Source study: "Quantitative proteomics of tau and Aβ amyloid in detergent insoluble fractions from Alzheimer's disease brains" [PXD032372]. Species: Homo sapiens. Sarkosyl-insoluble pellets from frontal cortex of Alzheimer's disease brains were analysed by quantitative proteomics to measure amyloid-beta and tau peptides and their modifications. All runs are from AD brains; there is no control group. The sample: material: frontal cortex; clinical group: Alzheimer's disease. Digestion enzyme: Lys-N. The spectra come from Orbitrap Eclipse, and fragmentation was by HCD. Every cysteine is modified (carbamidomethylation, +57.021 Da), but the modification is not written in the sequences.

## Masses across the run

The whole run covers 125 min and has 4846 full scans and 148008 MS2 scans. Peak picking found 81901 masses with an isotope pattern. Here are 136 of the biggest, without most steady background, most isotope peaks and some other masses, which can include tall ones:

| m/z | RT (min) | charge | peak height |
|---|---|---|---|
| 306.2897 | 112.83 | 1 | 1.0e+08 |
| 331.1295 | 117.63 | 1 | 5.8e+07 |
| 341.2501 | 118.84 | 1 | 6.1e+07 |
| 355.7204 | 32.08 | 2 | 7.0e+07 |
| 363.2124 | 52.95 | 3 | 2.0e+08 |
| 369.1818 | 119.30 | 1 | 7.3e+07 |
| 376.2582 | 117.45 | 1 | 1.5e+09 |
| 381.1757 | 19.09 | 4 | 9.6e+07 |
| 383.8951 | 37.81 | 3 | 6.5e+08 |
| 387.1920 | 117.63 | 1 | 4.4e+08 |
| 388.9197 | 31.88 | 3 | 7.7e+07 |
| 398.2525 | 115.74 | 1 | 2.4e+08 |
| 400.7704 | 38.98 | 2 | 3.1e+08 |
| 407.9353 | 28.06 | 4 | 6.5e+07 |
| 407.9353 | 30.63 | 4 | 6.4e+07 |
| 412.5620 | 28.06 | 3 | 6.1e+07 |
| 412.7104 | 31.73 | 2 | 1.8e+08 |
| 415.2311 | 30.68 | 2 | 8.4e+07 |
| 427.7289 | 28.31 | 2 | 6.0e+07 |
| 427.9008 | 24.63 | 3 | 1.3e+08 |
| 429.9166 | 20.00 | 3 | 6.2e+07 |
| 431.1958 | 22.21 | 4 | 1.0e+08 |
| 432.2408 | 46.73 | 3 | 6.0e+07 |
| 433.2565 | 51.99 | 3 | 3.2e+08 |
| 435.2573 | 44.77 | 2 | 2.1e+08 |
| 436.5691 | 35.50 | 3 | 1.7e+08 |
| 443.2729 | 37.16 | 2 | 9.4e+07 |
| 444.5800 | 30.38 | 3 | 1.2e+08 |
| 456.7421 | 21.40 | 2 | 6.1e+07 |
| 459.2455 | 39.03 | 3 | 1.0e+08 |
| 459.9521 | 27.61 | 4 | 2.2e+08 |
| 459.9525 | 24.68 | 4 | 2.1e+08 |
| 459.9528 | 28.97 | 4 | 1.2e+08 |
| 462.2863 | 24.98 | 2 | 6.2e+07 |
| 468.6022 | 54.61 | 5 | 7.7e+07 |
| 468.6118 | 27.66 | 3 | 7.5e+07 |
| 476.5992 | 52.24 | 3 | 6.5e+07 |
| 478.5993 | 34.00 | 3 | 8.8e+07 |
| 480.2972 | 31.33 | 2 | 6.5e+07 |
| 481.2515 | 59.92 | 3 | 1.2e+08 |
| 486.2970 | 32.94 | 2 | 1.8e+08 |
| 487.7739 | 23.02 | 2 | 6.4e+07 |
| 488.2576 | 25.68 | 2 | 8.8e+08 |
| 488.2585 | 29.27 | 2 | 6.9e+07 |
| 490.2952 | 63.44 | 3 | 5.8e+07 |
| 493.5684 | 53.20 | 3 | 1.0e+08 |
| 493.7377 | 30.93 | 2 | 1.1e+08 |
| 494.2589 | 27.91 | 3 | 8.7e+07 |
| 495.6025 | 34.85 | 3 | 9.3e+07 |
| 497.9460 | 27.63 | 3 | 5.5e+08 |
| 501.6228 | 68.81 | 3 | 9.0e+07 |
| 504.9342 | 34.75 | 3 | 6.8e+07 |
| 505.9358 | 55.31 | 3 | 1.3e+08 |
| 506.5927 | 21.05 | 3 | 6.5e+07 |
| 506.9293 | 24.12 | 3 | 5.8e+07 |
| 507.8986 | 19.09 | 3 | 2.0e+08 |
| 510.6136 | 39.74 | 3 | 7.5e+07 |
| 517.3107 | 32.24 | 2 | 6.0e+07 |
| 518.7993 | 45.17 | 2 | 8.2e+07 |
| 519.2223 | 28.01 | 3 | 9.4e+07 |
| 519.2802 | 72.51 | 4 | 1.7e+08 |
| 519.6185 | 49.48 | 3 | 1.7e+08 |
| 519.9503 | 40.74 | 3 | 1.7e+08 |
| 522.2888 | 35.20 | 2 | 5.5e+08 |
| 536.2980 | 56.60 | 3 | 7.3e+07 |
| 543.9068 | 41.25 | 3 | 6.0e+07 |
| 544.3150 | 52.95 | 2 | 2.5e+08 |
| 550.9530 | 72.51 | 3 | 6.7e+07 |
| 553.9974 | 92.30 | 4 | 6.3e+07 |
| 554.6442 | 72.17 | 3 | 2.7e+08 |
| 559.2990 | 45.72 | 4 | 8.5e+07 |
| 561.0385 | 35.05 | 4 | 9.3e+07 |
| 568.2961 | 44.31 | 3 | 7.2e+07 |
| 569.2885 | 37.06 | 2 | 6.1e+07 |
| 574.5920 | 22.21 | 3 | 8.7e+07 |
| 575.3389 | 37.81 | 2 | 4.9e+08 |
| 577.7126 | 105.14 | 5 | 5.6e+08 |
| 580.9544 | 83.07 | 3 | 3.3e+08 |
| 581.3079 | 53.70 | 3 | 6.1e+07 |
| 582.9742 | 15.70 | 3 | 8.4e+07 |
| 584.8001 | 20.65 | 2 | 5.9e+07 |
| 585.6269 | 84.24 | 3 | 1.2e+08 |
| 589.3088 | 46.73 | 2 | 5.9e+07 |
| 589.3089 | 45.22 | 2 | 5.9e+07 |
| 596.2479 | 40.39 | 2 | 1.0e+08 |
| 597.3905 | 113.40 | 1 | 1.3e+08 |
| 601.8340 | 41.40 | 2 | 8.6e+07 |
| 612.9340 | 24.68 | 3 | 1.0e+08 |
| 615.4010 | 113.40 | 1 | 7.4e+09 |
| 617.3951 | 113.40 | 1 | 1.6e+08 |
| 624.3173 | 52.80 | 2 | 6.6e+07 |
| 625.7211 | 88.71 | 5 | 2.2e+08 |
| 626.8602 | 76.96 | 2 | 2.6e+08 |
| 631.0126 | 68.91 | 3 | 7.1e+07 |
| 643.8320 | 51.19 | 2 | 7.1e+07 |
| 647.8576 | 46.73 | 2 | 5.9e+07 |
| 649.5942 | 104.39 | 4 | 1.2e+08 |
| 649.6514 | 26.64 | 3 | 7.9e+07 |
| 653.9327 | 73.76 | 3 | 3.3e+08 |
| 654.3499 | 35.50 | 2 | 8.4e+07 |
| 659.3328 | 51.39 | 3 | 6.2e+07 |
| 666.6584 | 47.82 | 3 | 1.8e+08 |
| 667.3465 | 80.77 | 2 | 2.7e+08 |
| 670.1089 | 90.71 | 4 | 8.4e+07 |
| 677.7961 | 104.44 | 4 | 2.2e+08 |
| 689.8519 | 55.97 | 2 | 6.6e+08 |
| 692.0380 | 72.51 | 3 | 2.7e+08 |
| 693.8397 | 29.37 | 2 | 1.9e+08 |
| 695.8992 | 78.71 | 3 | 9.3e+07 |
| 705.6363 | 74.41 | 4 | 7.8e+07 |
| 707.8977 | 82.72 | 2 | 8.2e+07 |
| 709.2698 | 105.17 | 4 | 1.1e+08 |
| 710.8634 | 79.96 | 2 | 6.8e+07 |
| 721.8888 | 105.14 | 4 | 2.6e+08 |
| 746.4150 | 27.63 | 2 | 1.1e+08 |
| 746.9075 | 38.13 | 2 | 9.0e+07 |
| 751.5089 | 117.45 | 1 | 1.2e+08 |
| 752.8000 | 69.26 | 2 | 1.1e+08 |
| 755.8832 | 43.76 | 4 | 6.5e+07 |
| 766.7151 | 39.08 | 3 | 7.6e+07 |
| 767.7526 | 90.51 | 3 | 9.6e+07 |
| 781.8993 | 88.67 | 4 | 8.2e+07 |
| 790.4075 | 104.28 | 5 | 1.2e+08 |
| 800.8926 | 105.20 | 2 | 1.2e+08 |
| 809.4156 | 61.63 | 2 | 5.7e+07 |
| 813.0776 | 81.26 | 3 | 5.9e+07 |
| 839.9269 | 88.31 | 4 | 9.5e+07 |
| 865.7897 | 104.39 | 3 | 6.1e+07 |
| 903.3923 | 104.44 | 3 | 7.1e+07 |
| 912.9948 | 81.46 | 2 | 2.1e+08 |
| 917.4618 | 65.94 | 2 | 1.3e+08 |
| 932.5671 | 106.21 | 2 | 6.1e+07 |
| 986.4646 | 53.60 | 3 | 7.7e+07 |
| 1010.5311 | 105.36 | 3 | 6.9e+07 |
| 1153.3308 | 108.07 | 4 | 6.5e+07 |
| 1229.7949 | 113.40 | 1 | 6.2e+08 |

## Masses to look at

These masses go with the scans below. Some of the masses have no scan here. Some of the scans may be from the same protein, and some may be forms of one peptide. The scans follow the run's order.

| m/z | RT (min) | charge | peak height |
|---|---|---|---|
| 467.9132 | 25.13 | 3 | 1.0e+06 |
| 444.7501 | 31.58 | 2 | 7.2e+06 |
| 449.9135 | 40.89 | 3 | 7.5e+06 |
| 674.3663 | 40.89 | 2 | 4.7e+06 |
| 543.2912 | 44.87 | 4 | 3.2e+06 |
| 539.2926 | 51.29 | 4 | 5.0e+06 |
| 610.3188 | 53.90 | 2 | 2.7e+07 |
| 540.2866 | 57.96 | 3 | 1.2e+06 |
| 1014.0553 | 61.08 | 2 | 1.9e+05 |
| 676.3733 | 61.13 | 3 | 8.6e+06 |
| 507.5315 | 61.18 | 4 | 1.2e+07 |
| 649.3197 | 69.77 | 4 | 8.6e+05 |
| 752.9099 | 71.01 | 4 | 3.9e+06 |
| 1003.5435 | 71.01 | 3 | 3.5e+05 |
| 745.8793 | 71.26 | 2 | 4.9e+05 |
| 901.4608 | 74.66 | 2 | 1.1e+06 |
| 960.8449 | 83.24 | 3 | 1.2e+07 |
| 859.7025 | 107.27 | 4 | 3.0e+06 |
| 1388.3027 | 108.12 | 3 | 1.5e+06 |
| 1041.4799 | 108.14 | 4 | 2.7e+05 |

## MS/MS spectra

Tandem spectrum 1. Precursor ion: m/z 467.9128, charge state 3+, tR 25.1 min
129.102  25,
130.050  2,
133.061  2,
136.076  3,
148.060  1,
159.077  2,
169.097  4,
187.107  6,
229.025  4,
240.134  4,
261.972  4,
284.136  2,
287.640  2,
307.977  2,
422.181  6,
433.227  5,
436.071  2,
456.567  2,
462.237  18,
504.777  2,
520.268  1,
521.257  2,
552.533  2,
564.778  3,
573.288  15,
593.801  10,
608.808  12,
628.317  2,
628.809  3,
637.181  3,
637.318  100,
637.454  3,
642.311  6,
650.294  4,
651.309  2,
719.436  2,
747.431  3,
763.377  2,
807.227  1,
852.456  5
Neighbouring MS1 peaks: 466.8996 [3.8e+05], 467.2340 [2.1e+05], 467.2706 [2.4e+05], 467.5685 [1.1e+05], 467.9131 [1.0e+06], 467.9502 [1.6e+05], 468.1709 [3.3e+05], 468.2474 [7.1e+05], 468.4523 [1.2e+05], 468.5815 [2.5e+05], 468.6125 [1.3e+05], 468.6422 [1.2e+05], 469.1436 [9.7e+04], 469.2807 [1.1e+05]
Proposed peptide: KGAPERILDRCS
Match confidence: 0.95
Source protein: Sodium/potassium-transporting ATPase subunit alpha-3 (ATP1A3, P13637) (or a close relative)
Ions assigned: b2-17 at 169.097 | b3-17 at 240.134 | y3 at 422.181 | precursor-17^3 at 462.237 | y9-17^2 at 564.778 | y9^2 at 573.288 | y10^2 at 608.808 | y11-18^2 at 628.317 | y11-17^2 at 628.809 | y11^2 at 637.318 | y5 at 650.294 | y6 at 763.377

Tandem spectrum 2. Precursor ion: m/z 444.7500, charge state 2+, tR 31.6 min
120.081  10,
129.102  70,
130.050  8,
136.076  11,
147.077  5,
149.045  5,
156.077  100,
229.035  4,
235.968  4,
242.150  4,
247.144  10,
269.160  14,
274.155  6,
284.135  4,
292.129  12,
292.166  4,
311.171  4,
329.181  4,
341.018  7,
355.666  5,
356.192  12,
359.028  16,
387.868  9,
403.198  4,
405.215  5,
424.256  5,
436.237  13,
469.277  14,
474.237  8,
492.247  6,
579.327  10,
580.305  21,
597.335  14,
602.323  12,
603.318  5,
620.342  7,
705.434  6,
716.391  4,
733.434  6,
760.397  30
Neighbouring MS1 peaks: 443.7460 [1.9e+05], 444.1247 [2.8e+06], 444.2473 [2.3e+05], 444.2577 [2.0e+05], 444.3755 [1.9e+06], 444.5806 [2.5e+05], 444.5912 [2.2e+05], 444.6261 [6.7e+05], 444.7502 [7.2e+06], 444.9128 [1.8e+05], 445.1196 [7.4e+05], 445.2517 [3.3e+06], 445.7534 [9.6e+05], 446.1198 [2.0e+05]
Proposed peptide: KYQLSIH
Match confidence: 0.99
Source protein: Sodium/potassium-transporting ATPase subunit alpha-3 (ATP1A3, P13637) (or a close relative)
Ions assigned: imm(Y) at 136.076 | y1 at 156.077 | internal QL at 242.150 | y2 at 269.160 | b2-18 at 274.155 | internal YQ at 292.129 | b2 at 292.166 | internal QLS-18 at 311.171 | internal QLS at 329.181 | y3 at 356.192 | b3-17 at 403.198 | internal YQL at 405.215 | precursor-17^2 at 436.237 | y4 at 469.277 | internal YQLS at 492.247 | y5-18 at 579.327 | y5-17 at 580.305 | y5 at 597.335 | b5-17 at 603.318 | b5 at 620.342 | b6-17 at 716.391 | y6 at 760.397

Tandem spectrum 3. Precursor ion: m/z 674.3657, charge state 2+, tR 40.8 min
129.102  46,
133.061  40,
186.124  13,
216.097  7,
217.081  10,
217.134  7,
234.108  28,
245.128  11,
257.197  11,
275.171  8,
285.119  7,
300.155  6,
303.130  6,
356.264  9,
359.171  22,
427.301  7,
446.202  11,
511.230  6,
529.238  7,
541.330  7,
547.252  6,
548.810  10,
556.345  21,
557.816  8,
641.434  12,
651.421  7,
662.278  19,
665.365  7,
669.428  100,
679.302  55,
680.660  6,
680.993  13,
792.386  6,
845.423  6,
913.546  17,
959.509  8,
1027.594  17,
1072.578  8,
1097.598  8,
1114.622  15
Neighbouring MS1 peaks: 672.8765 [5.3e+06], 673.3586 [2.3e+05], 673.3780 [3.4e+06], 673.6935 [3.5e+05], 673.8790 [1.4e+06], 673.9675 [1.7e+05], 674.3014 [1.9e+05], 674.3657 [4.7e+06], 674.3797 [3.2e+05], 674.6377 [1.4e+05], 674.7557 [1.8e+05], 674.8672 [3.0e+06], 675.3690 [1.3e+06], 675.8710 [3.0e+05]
Proposed peptide: KKVAEIPFNSTN
Match confidence: 0.99
Source protein: Sodium/potassium-transporting ATPase subunit alpha-3 (ATP1A3, P13637)
Ions assigned: y1 at 133.061 | y2-18 at 216.097 | y2-17 at 217.081 | internal PF-28 at 217.134 | y2 at 234.108 | internal PF at 245.128 | b2 at 257.197 | internal VAE at 300.155 | y3-18 at 303.130 | b3 at 356.264 | internal PFN at 359.171 | b4 at 427.301 | internal PFNS at 446.202 | internal PFNST at 547.252 | b10-18^2 at 548.810 | b5 at 556.345 | b10^2 at 557.816 | a6 at 641.434 | b6-18 at 651.421 | y6-17 at 662.278 | precursor-18^2 at 665.365 | b6 at 669.428 | y6 at 679.302 | y7 at 792.386 | b8 at 913.546 | b9 at 1027.594 | b10-17 at 1097.598 | b10 at 1114.622

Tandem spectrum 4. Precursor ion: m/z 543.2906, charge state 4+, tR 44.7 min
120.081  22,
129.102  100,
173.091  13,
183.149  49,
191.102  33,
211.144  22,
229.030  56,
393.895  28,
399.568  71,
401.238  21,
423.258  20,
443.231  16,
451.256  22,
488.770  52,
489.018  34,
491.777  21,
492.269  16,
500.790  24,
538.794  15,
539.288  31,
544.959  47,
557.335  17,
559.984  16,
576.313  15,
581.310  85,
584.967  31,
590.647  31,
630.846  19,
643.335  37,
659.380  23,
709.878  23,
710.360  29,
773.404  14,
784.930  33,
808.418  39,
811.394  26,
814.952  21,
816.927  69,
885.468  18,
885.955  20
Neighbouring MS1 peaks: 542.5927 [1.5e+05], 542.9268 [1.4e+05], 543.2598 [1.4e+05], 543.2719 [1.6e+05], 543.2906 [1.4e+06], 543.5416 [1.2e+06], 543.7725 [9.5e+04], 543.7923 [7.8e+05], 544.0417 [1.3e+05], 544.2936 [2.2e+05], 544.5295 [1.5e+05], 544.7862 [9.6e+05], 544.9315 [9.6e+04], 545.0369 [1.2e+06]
Proposed peptide: KCRSAGIKVIM[Oxidation]VTGDHPITA
Match confidence: 0.99
Source protein: Sodium/potassium-transporting ATPase subunit alpha-3 (ATP1A3, P13637) (or a close relative)
Ions assigned: y2-18 at 173.091 | y2 at 191.102 | y4 at 401.238 | b8^2 at 451.256 | b9-18^2 at 491.777 | b9-17^2 at 492.269 | b9^2 at 500.790 | precursor-18^4 at 538.794 | b15^3 at 544.959 | b10^2 at 557.335 | b16^3 at 590.647 | b11^2 at 630.846 | y7 at 710.360 | b7 at 773.404 | b15-17^2 at 808.418 | y8 at 811.394 | b15^2 at 816.927 | b16^2 at 885.468

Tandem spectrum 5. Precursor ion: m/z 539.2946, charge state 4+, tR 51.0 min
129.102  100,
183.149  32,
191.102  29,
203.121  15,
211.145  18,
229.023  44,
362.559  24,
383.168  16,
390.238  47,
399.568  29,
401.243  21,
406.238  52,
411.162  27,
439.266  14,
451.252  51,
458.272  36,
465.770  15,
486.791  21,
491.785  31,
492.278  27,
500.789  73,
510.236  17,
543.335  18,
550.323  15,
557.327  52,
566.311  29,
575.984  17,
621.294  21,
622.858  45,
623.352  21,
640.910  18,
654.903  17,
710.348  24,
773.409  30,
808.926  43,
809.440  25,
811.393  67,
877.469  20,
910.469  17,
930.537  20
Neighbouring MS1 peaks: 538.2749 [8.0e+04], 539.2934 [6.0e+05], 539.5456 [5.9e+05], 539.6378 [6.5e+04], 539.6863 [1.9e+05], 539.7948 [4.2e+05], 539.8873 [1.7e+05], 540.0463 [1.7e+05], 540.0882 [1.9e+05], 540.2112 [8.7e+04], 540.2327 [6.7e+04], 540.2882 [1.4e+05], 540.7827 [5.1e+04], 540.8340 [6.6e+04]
Relative to scan 4, the neutral mass is about 15.98 Da lighter. Recurring here: that scan's b7, b8^2, b9^2, b10^2, y2, y4, y7 and y8. Moved by the same mass, divided by the ion's charge: that scan's b11^2 to 622.858, b15^2 to 808.926, b16^2 to 877.469.
Proposed peptide: KCRSAGIKVIMVTGDHPITA
Match confidence: 0.99
Source protein: Sodium/potassium-transporting ATPase subunit alpha-3 (ATP1A3, P13637) (or a close relative)
Ions assigned: internal PI-28 at 183.149 | y2 at 191.102 | internal PI at 211.145 | y4 at 401.243 | internal TGDH at 411.162 | b8^2 at 451.252 | b9-18^2 at 491.785 | b9-17^2 at 492.278 | b9^2 at 500.789 | b10^2 at 557.327 | b11^2 at 622.858 | y7 at 710.348 | b7 at 773.409 | b15^2 at 808.926 | y8 at 811.393 | b16^2 at 877.469 | y9 at 910.469

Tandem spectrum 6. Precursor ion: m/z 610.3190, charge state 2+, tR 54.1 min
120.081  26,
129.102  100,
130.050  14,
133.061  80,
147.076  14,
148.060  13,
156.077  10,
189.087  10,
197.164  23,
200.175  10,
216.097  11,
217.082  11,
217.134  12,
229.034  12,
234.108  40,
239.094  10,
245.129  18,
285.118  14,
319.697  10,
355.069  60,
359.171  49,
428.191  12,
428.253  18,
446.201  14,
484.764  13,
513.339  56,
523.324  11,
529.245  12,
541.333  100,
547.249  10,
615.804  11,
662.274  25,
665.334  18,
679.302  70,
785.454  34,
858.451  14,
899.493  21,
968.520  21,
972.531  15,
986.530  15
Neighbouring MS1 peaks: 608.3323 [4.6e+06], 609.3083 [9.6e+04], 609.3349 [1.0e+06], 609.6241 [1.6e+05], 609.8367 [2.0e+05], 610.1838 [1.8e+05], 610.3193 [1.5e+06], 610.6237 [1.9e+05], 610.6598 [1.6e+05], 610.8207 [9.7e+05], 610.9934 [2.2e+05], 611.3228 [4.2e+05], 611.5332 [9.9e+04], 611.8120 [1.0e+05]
Against scan 3, this peptide measures about 128.09 Da lighter. The peaks in common include that scan's y1, y2 and y6. Moved by the same mass: scan 3's b5 to 428.253 (b4 here), b6 to 541.333 (b5 here), b8 to 785.454 (b7 here), b9 to 899.493 (b8 here), b10 to 986.530 (b9 here).
Proposed peptide: KVAEIPFNSTN
Match confidence: 0.99
Source protein: Sodium/potassium-transporting ATPase subunit alpha-3 (ATP1A3, P13637) (or a close relative)
Ions assigned: imm(F) at 120.081 | y1 at 133.061 | internal ST at 189.087 | a2 at 200.175 | y2-18 at 216.097 | y2-17 at 217.082 | internal PF-28 at 217.134 | y2 at 234.108 | internal PF at 245.129 | b6^2 at 319.697 | internal PFN at 359.171 | b4 at 428.253 | internal PFNS at 446.201 | b9-18^2 at 484.764 | a5 at 513.339 | b5-18 at 523.324 | b5 at 541.333 | internal PFNST at 547.249 | y6-17 at 662.274 | y6 at 679.302 | b7 at 785.454 | b8 at 899.493 | b9-18 at 968.520 | b9 at 986.530

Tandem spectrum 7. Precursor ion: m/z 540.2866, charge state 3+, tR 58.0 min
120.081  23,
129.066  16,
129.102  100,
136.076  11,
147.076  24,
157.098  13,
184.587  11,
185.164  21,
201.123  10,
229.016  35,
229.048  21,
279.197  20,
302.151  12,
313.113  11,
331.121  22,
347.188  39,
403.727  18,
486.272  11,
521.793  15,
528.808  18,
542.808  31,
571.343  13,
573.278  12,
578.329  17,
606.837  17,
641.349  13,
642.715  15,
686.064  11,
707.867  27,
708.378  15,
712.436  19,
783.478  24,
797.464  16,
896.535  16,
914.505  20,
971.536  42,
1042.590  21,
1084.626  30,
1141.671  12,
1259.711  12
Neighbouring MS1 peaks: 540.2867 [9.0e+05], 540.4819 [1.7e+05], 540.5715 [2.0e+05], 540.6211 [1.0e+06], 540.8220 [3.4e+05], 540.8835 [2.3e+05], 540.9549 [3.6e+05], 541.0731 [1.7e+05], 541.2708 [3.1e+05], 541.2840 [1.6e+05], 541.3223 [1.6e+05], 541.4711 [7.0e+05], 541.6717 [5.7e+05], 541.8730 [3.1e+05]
Proposed peptide: KKADIGVAMGIAGSDVS
Match confidence: 0.99
Source protein: Sodium/potassium-transporting ATPase subunit alpha-3 (ATP1A3, P13637) (or a close relative)
Ions assigned: internal AG at 129.066 | b2^2 at 129.102 | internal GV at 157.098 | internal VAM at 302.151 | internal AGSD at 331.121 | b10^2 at 486.272 | b11^2 at 542.808 | b12^2 at 578.329 | b13^2 at 606.837 | b14-18^2 at 641.349 | b15^2 at 707.867 | b7 at 712.436 | b8 at 783.478 | b9 at 914.505 | b10 at 971.536 | b11 at 1084.626

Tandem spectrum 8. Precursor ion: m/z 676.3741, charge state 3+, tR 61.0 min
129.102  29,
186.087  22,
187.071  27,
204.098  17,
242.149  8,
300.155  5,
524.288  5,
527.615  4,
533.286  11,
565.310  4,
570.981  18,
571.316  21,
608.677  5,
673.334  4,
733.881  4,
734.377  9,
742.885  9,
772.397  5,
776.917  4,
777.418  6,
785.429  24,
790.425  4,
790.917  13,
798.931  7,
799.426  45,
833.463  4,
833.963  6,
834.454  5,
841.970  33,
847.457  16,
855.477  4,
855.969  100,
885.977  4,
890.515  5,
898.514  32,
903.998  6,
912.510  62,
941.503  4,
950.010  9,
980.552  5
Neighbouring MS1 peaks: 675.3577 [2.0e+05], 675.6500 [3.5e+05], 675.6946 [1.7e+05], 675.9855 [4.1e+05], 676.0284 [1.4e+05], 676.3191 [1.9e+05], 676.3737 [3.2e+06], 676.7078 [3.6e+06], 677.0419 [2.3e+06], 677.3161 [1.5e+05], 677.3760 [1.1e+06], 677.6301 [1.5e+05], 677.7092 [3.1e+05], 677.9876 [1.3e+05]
Proposed peptide: KGAPERILDRCSTILLQG
Match confidence: 0.90
Source protein: Sodium/potassium-transporting ATPase subunit alpha-3 (ATP1A3, P13637)
Ions assigned: y2-18 at 186.087 | y2-17 at 187.071 | y2 at 204.098 | internal LQ at 242.149 | y3-17 at 300.155 | y9^2 at 524.288 | b13-18^2 at 733.881 | b13-17^2 at 734.377 | b13^2 at 742.885 | b14-18^2 at 790.425 | b14-17^2 at 790.917 | b14^2 at 799.426 | b15-17^2 at 847.457 | b15^2 at 855.969 | y15^2 at 885.977 | b16-17^2 at 903.998 | b16^2 at 912.510 | y17-17^2 at 941.503 | y17^2 at 950.010 | b9 at 980.552

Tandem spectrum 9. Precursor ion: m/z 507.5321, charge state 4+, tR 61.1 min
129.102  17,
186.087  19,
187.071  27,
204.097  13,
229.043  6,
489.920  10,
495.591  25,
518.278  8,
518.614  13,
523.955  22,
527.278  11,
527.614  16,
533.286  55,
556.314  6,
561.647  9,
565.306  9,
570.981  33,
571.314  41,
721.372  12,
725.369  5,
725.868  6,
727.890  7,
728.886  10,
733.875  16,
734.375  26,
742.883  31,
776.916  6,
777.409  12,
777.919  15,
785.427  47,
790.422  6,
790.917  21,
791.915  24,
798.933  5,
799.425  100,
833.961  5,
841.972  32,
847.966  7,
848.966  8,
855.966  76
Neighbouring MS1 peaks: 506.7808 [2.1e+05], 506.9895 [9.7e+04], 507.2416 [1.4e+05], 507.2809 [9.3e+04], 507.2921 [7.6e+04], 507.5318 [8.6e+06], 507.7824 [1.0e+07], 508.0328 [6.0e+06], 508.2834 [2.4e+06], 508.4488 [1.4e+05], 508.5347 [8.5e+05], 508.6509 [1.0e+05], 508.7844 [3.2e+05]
Same neutral mass as scan 8, in a different charge state and at about the same time. Shared peaks include that scan's b13^2, b14^2, b15^2 and y2.
Proposed peptide: KGAPERILDRCSTILLQG
Match confidence: 0.60
Source protein: Sodium/potassium-transporting ATPase subunit alpha-3 (ATP1A3, P13637), if the peptide is right
Ions assigned: y2-18 at 186.087 | y2-17 at 187.071 | y2 at 204.097 | b13^3 at 495.591 | b14^3 at 533.286 | b15^3 at 570.981 | b15^3 isotope at 571.314 | b13-18^2 at 733.875 | b13-17^2 at 734.375 | b13^2 at 742.883 | b14-18^2 at 790.422 | b14-17^2 at 790.917 | b14^2 at 799.425 | b15^2 at 855.966

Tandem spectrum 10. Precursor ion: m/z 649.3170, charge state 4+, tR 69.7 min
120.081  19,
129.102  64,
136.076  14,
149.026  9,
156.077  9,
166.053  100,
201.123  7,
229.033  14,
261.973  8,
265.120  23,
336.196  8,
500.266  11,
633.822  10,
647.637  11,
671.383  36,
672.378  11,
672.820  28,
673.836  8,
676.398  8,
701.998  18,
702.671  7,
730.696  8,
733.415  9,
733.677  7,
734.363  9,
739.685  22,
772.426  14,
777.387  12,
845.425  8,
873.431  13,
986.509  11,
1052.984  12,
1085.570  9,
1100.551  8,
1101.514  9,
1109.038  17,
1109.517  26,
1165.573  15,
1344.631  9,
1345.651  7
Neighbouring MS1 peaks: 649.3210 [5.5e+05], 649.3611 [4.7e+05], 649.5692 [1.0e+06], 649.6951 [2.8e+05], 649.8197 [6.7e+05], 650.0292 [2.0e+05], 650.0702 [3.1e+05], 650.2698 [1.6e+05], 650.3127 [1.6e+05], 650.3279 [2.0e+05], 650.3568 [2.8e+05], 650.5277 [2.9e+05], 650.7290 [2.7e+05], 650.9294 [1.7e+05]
Proposed peptide: KYQLSIHETEDPNDNRYLLVM[Oxidation]
Match confidence: 0.90
Source protein: Sodium/potassium-transporting ATPase subunit alpha-3 (ATP1A3, P13637)
Ions assigned: imm(Y) at 136.076 | y1 at 166.053 | y2-64 at 201.123 | y2 at 265.120 | b8^2 at 500.266 | b16^3 at 647.637 | b11^2 at 672.820 | b17^3 at 701.998 | b6 at 733.415 | b18^3 at 739.685 | b19^3 at 777.387 | b18^2 at 1109.038 | b19^2 at 1165.573 | b11 at 1344.631

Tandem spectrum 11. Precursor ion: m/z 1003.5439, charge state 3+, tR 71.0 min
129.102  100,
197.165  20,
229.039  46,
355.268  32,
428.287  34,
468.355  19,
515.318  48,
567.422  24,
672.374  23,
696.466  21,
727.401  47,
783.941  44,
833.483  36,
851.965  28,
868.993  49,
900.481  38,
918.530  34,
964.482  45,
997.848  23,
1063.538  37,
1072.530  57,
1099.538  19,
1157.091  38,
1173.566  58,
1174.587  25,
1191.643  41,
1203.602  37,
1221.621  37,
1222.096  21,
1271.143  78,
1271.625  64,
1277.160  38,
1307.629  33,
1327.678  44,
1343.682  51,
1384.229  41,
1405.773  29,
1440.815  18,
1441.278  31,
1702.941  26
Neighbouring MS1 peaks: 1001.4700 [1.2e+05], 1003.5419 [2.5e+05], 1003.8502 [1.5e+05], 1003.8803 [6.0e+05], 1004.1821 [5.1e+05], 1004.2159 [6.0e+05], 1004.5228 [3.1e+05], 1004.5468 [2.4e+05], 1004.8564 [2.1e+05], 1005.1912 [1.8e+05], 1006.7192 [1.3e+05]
Proposed peptide: KLIIVEGCQRQGAIVAVTGDGVNDSPALK
Match confidence: 0.99
Source protein: Sodium/potassium-transporting ATPase subunit alpha-3 (ATP1A3, P13637) (or a close relative)
Ions assigned: y1-18 at 129.102 | b3 at 355.268 | y4 at 428.287 | b4 at 468.355 | y5 at 515.318 | b5 at 567.422 | b6 at 696.466 | b13^2 at 727.401 | b14^2 at 783.941 | b15^2 at 833.483 | b16^2 at 868.993 | y9 at 900.481 | b17^2 at 918.530 | y11 at 1072.530 | y23^2 at 1157.091 | y12 at 1173.566 | y24^2 at 1221.621 | y25^2 at 1271.143 | y26^2 at 1327.678 | y14 at 1343.682 | y27^2 at 1384.229
Likely also present: KSQIFSTASDNQPTVTIKVYEGERPLT, charge 3, m/z 1003.85; its peaks: y9 at 1063.538 | y10 at 1191.643 | b12 at 1307.629 | y12 at 1405.773 | y15 at 1702.941

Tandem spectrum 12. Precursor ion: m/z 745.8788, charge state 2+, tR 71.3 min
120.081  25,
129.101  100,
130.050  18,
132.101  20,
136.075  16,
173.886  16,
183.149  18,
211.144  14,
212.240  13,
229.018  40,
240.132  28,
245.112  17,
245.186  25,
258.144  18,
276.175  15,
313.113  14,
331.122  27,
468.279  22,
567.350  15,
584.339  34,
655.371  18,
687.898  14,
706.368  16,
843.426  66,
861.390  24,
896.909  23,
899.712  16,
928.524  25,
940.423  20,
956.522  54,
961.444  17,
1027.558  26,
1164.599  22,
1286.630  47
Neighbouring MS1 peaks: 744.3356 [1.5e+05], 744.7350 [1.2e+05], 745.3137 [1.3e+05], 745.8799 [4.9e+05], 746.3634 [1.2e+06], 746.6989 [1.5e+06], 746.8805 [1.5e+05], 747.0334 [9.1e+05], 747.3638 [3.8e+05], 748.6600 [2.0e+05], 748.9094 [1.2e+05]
Relative to scan 7, this peptide measures about 128.09 Da lighter. Shifted by that mass: scan 7's b7 to 584.339 (b6 here), b8 to 655.371 (b7 here), b10 to 843.426 (b9 here), b11 to 956.522 (b10 here).
Proposed peptide: KADIGVAMGIAGSDVS
Match confidence: 0.90
Source protein: Sodium/potassium-transporting ATPase subunit alpha-3 (ATP1A3, P13637) (or a close relative)
Ions assigned: internal AGSD at 331.122 | b6 at 584.339 | b7 at 655.371 | b9 at 843.426 | a10 at 928.524 | b10 at 956.522 | b11 at 1027.558 | b14 at 1286.630

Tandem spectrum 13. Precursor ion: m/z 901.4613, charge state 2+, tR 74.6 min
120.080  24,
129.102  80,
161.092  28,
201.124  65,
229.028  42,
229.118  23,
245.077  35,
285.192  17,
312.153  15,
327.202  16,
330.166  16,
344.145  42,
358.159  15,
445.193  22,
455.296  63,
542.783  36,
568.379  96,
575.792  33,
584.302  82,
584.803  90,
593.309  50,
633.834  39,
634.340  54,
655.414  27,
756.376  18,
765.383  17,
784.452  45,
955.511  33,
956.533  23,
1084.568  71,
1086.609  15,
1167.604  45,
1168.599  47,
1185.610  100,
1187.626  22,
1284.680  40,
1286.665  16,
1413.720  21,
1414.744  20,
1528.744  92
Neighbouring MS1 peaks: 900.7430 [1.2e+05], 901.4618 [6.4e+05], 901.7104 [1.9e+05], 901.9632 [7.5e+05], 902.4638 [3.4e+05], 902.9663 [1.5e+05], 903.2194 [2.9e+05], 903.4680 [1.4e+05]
Proposed peptide: KGVGIISEGNETVEDIAA
Match confidence: 0.99
Source protein: Sodium/potassium-transporting ATPase subunit alpha-3 (ATP1A3, P13637) (or a close relative)
Ions assigned: y2 at 161.092 | internal IS at 201.124 | internal VE at 229.118 | internal ED at 245.077 | b3 at 285.192 | internal ISE-18 at 312.153 | internal GVGI at 327.202 | internal ISE at 330.166 | internal VED at 344.145 | internal EDI at 358.159 | internal TVED at 445.193 | b5 at 455.296 | b11^2 at 542.783 | b6 at 568.379 | b12-18^2 at 584.302 | b12-18^2 isotope at 584.803 | b12^2 at 593.309 | b13-18^2 at 633.834 | b13-18^2 isotope at 634.340 | b7 at 655.414 | b8 at 784.452 | b10 at 955.511 | b11 at 1084.568 | b12-18 at 1167.604 | b12-18 isotope at 1168.599 | b12 at 1185.610 | b13 at 1284.680 | b14 at 1413.720 | b15 at 1528.744

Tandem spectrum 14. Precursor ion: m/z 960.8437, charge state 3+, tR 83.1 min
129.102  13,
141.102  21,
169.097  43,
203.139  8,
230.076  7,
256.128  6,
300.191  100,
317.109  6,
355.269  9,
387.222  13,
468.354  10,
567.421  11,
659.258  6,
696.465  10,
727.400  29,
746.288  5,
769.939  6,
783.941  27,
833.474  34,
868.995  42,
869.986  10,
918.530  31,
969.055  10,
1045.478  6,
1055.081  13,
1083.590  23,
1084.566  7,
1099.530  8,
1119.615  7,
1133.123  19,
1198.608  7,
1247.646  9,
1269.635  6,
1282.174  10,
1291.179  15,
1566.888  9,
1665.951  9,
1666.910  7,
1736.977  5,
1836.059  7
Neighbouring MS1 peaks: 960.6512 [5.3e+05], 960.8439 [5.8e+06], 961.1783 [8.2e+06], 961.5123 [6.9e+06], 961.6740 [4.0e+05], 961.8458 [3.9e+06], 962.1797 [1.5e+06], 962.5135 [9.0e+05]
Compared with scan 11, this peptide measures about 128.10 Da lighter. Recurring here: that scan's b4, b5, b6, b13^2, b14^2, b15^2, b16^2 and b17^2. Shifted by that mass: that scan's y4 to 300.191 (y3 here), y5 to 387.222 (y4 here), y12 to 1045.478 (y11 here).
Proposed peptide: KLIIVEGCQRQGAIVAVTGDGVNDSPAL
Match confidence: 0.99
Source protein: Sodium/potassium-transporting ATPase subunit alpha-3 (ATP1A3, P13637) (or a close relative)
Ions assigned: internal PA-28 at 141.102 | internal PA at 169.097 | y2 at 203.139 | internal ND at 230.076 | internal SPA at 256.128 | y3 at 300.191 | internal NDS at 317.109 | b3 at 355.269 | y4 at 387.222 | b4 at 468.354 | b5 at 567.421 | b6 at 696.465 | b13^2 at 727.400 | b14^2 at 783.941 | b15^2 at 833.474 | b16^2 at 868.995 | b17^2 at 918.530 | b18^2 at 969.055 | y11 at 1045.478 | b20^2 at 1055.081 | b21^2 at 1083.590 | b22^2 at 1133.123 | b24^2 at 1247.646 | b25-18^2 at 1282.174 | b25^2 at 1291.179 | b14 at 1566.888 | b15 at 1665.951 | b16 at 1736.977 | b17 at 1836.059

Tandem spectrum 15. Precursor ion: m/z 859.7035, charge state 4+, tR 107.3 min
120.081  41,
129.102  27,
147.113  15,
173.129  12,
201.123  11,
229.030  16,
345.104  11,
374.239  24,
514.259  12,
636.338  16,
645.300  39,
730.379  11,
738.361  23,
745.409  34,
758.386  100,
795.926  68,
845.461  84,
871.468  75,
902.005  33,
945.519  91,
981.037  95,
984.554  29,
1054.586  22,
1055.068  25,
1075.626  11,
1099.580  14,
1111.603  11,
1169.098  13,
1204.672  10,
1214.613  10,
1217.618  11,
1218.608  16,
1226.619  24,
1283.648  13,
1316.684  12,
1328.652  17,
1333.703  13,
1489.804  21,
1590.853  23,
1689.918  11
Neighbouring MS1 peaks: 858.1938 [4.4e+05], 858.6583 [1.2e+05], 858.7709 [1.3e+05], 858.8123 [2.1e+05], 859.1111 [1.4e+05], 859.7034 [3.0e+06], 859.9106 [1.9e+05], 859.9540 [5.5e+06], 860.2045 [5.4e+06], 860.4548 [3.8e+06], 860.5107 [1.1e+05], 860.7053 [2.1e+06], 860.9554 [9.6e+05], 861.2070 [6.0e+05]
Proposed peptide: KQAADMILLDDNFASIVTGVEEGRLIFDNLK
Match confidence: 0.99
Source protein: Sodium/potassium-transporting ATPase subunit alpha-3 (ATP1A3, P13637) (or a close relative)
Ions assigned: b2-18^2 at 120.081 | y1-18 at 129.102 | y1 at 147.113 | internal SI-28 at 173.129 | internal SI at 201.123 | internal DDN at 345.104 | y3 at 374.239 | b5 at 514.259 | y5 at 636.338 | b6 at 645.300 | b13^2 at 738.361 | y13^2 at 745.409 | b7 at 758.386 | y14^2 at 795.926 | y15^2 at 845.461 | b8 at 871.468 | y16^2 at 902.005 | y17^2 at 945.519 | y18^2 at 981.037 | b9 at 984.554 | y9 at 1075.626 | b10 at 1099.580 | y20^2 at 1111.603 | y21^2 at 1169.098 | y10 at 1204.672 | b11 at 1214.613 | y22-18^2 at 1217.618 | y22^2 at 1226.619 | y11-17 at 1316.684 | b12 at 1328.652 | y11 at 1333.703 | y13 at 1489.804 | y14 at 1590.853 | y15 at 1689.918

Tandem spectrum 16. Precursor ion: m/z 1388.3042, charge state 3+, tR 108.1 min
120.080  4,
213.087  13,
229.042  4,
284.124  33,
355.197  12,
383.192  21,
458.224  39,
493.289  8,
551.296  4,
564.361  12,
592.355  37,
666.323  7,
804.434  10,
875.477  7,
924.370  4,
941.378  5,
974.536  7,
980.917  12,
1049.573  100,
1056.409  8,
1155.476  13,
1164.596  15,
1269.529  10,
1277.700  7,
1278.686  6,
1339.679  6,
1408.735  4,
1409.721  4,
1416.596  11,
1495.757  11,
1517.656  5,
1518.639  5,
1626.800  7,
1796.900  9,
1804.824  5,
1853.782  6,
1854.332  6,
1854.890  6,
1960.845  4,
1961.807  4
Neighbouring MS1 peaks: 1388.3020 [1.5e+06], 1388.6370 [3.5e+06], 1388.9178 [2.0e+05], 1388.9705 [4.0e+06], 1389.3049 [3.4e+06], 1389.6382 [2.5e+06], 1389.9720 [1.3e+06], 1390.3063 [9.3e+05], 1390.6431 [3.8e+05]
Proposed peptide: KGFAFDCDDVNFTTDNLCFVGLMSMIDPPRAAVPDAVG
Match confidence: 0.90
Source protein: Sodium/potassium-transporting ATPase subunit alpha-3 (ATP1A3, P13637)
Ions assigned: imm(F) at 120.080 | internal DP at 213.087 | internal PDA at 284.124 | internal AVPD at 383.192 | y5 at 458.224 | internal PPRAA at 493.289 | b5 at 551.296 | internal PPRAAV at 592.355 | b6 at 666.323 | b16^2 at 924.370 | b8 at 941.378 | b17^2 at 980.917 | y11 at 1049.573 | b9 at 1056.409 | b10 at 1155.476 | y12 at 1164.596 | b11 at 1269.529 | y13 at 1277.700 | y14 at 1408.735 | b12 at 1416.596 | y15 at 1495.757 | b13 at 1517.656 | y16 at 1626.800 | y18 at 1796.900 | b17 at 1960.845

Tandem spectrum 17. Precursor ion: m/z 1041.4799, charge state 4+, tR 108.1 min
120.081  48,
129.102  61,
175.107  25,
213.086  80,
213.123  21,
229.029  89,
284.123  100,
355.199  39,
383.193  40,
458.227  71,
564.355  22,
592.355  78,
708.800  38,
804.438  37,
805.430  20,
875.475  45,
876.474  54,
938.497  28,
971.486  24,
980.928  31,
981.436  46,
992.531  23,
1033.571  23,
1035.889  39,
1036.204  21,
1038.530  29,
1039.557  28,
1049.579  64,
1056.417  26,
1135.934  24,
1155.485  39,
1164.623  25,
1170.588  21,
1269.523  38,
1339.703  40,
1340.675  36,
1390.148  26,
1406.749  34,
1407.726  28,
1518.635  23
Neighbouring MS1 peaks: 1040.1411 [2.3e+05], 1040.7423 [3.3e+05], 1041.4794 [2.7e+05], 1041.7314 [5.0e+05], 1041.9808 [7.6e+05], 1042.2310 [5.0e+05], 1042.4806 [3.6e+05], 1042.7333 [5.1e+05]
Same neutral mass as scan 16, in a different charge state and at about the same time. The peaks in common include that scan's b9, b10, b11, b17^2, y5 and y11.
Proposed peptide: KGFAFDCDDVNFTTDNLCFVGLMSMIDPPRAAVPDAVG
Match confidence: 0.60
Source protein: Sodium/potassium-transporting ATPase subunit alpha-3 (ATP1A3, P13637), if the peptide is right
Ions assigned: imm(F) at 120.081 | y2 at 175.107 | internal PDA at 284.123 | internal AVPD at 383.193 | y5 at 458.227 | internal PPRAAV at 592.355 | b12^2 at 708.800 | b17^2 at 980.928 | b17^2 isotope at 981.436 | y11 at 1049.579 | b9 at 1056.417 | b10 at 1155.485 | b11 at 1269.523

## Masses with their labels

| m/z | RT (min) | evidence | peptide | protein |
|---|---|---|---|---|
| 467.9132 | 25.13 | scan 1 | KGAPERILDRCS | ATP1A3 (or a close relative) |
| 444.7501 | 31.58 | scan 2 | KYQLSIH | ATP1A3 (or a close relative) |
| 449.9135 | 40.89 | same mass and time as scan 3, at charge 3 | KKVAEIPFNSTN | ATP1A3 |
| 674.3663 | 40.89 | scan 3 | KKVAEIPFNSTN | ATP1A3 |
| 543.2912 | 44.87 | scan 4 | KCRSAGIKVIM[Oxidation]VTGDHPITA | ATP1A3 (or a close relative) |
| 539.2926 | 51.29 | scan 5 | KCRSAGIKVIMVTGDHPITA | ATP1A3 (or a close relative) |
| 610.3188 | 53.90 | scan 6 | KVAEIPFNSTN | ATP1A3 (or a close relative) |
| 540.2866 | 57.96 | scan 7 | KKADIGVAMGIAGSDVS | ATP1A3 (or a close relative) |
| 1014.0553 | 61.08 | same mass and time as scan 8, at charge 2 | KGAPERILDRCSTILLQG | ATP1A3 |
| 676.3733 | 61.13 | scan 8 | KGAPERILDRCSTILLQG | ATP1A3 |
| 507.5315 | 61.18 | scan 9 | KGAPERILDRCSTILLQG (uncertain) | ATP1A3, if the peptide is right |
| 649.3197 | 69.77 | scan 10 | KYQLSIHETEDPNDNRYLLVM[Oxidation] | ATP1A3 |
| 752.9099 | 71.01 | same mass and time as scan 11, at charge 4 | KLIIVEGCQRQGAIVAVTGDGVNDSPALK | ATP1A3 (or a close relative) |
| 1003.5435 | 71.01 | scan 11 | KLIIVEGCQRQGAIVAVTGDGVNDSPALK | ATP1A3 (or a close relative) |
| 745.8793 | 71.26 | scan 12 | KADIGVAMGIAGSDVS | ATP1A3 (or a close relative) |
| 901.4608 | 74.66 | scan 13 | KGVGIISEGNETVEDIAA | ATP1A3 (or a close relative) |
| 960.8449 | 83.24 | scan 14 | KLIIVEGCQRQGAIVAVTGDGVNDSPAL | ATP1A3 (or a close relative) |
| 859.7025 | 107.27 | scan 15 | KQAADMILLDDNFASIVTGVEEGRLIFDNLK | ATP1A3 (or a close relative) |
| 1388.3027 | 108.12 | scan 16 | KGFAFDCDDVNFTTDNLCFVGLMSMIDPPRAAVPDAVG | ATP1A3 |
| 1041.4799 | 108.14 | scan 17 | KGFAFDCDDVNFTTDNLCFVGLMSMIDPPRAAVPDAVG (uncertain) | ATP1A3, if the peptide is right |

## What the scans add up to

- Scans 1, 2, 3, 4, 5, 6, 7, 8, 10, 11, 12, 13, 14, 15 and 16: 14 peptides of Sodium/potassium-transporting ATPase subunit alpha-3 (ATP1A3, P13637). These scans cover residues 465-515, 557-614, 619-636 and 688-763 of its 1013 residues. 10 of the peptides could also come from a close relative. Scans 9 and 17 may belong here too.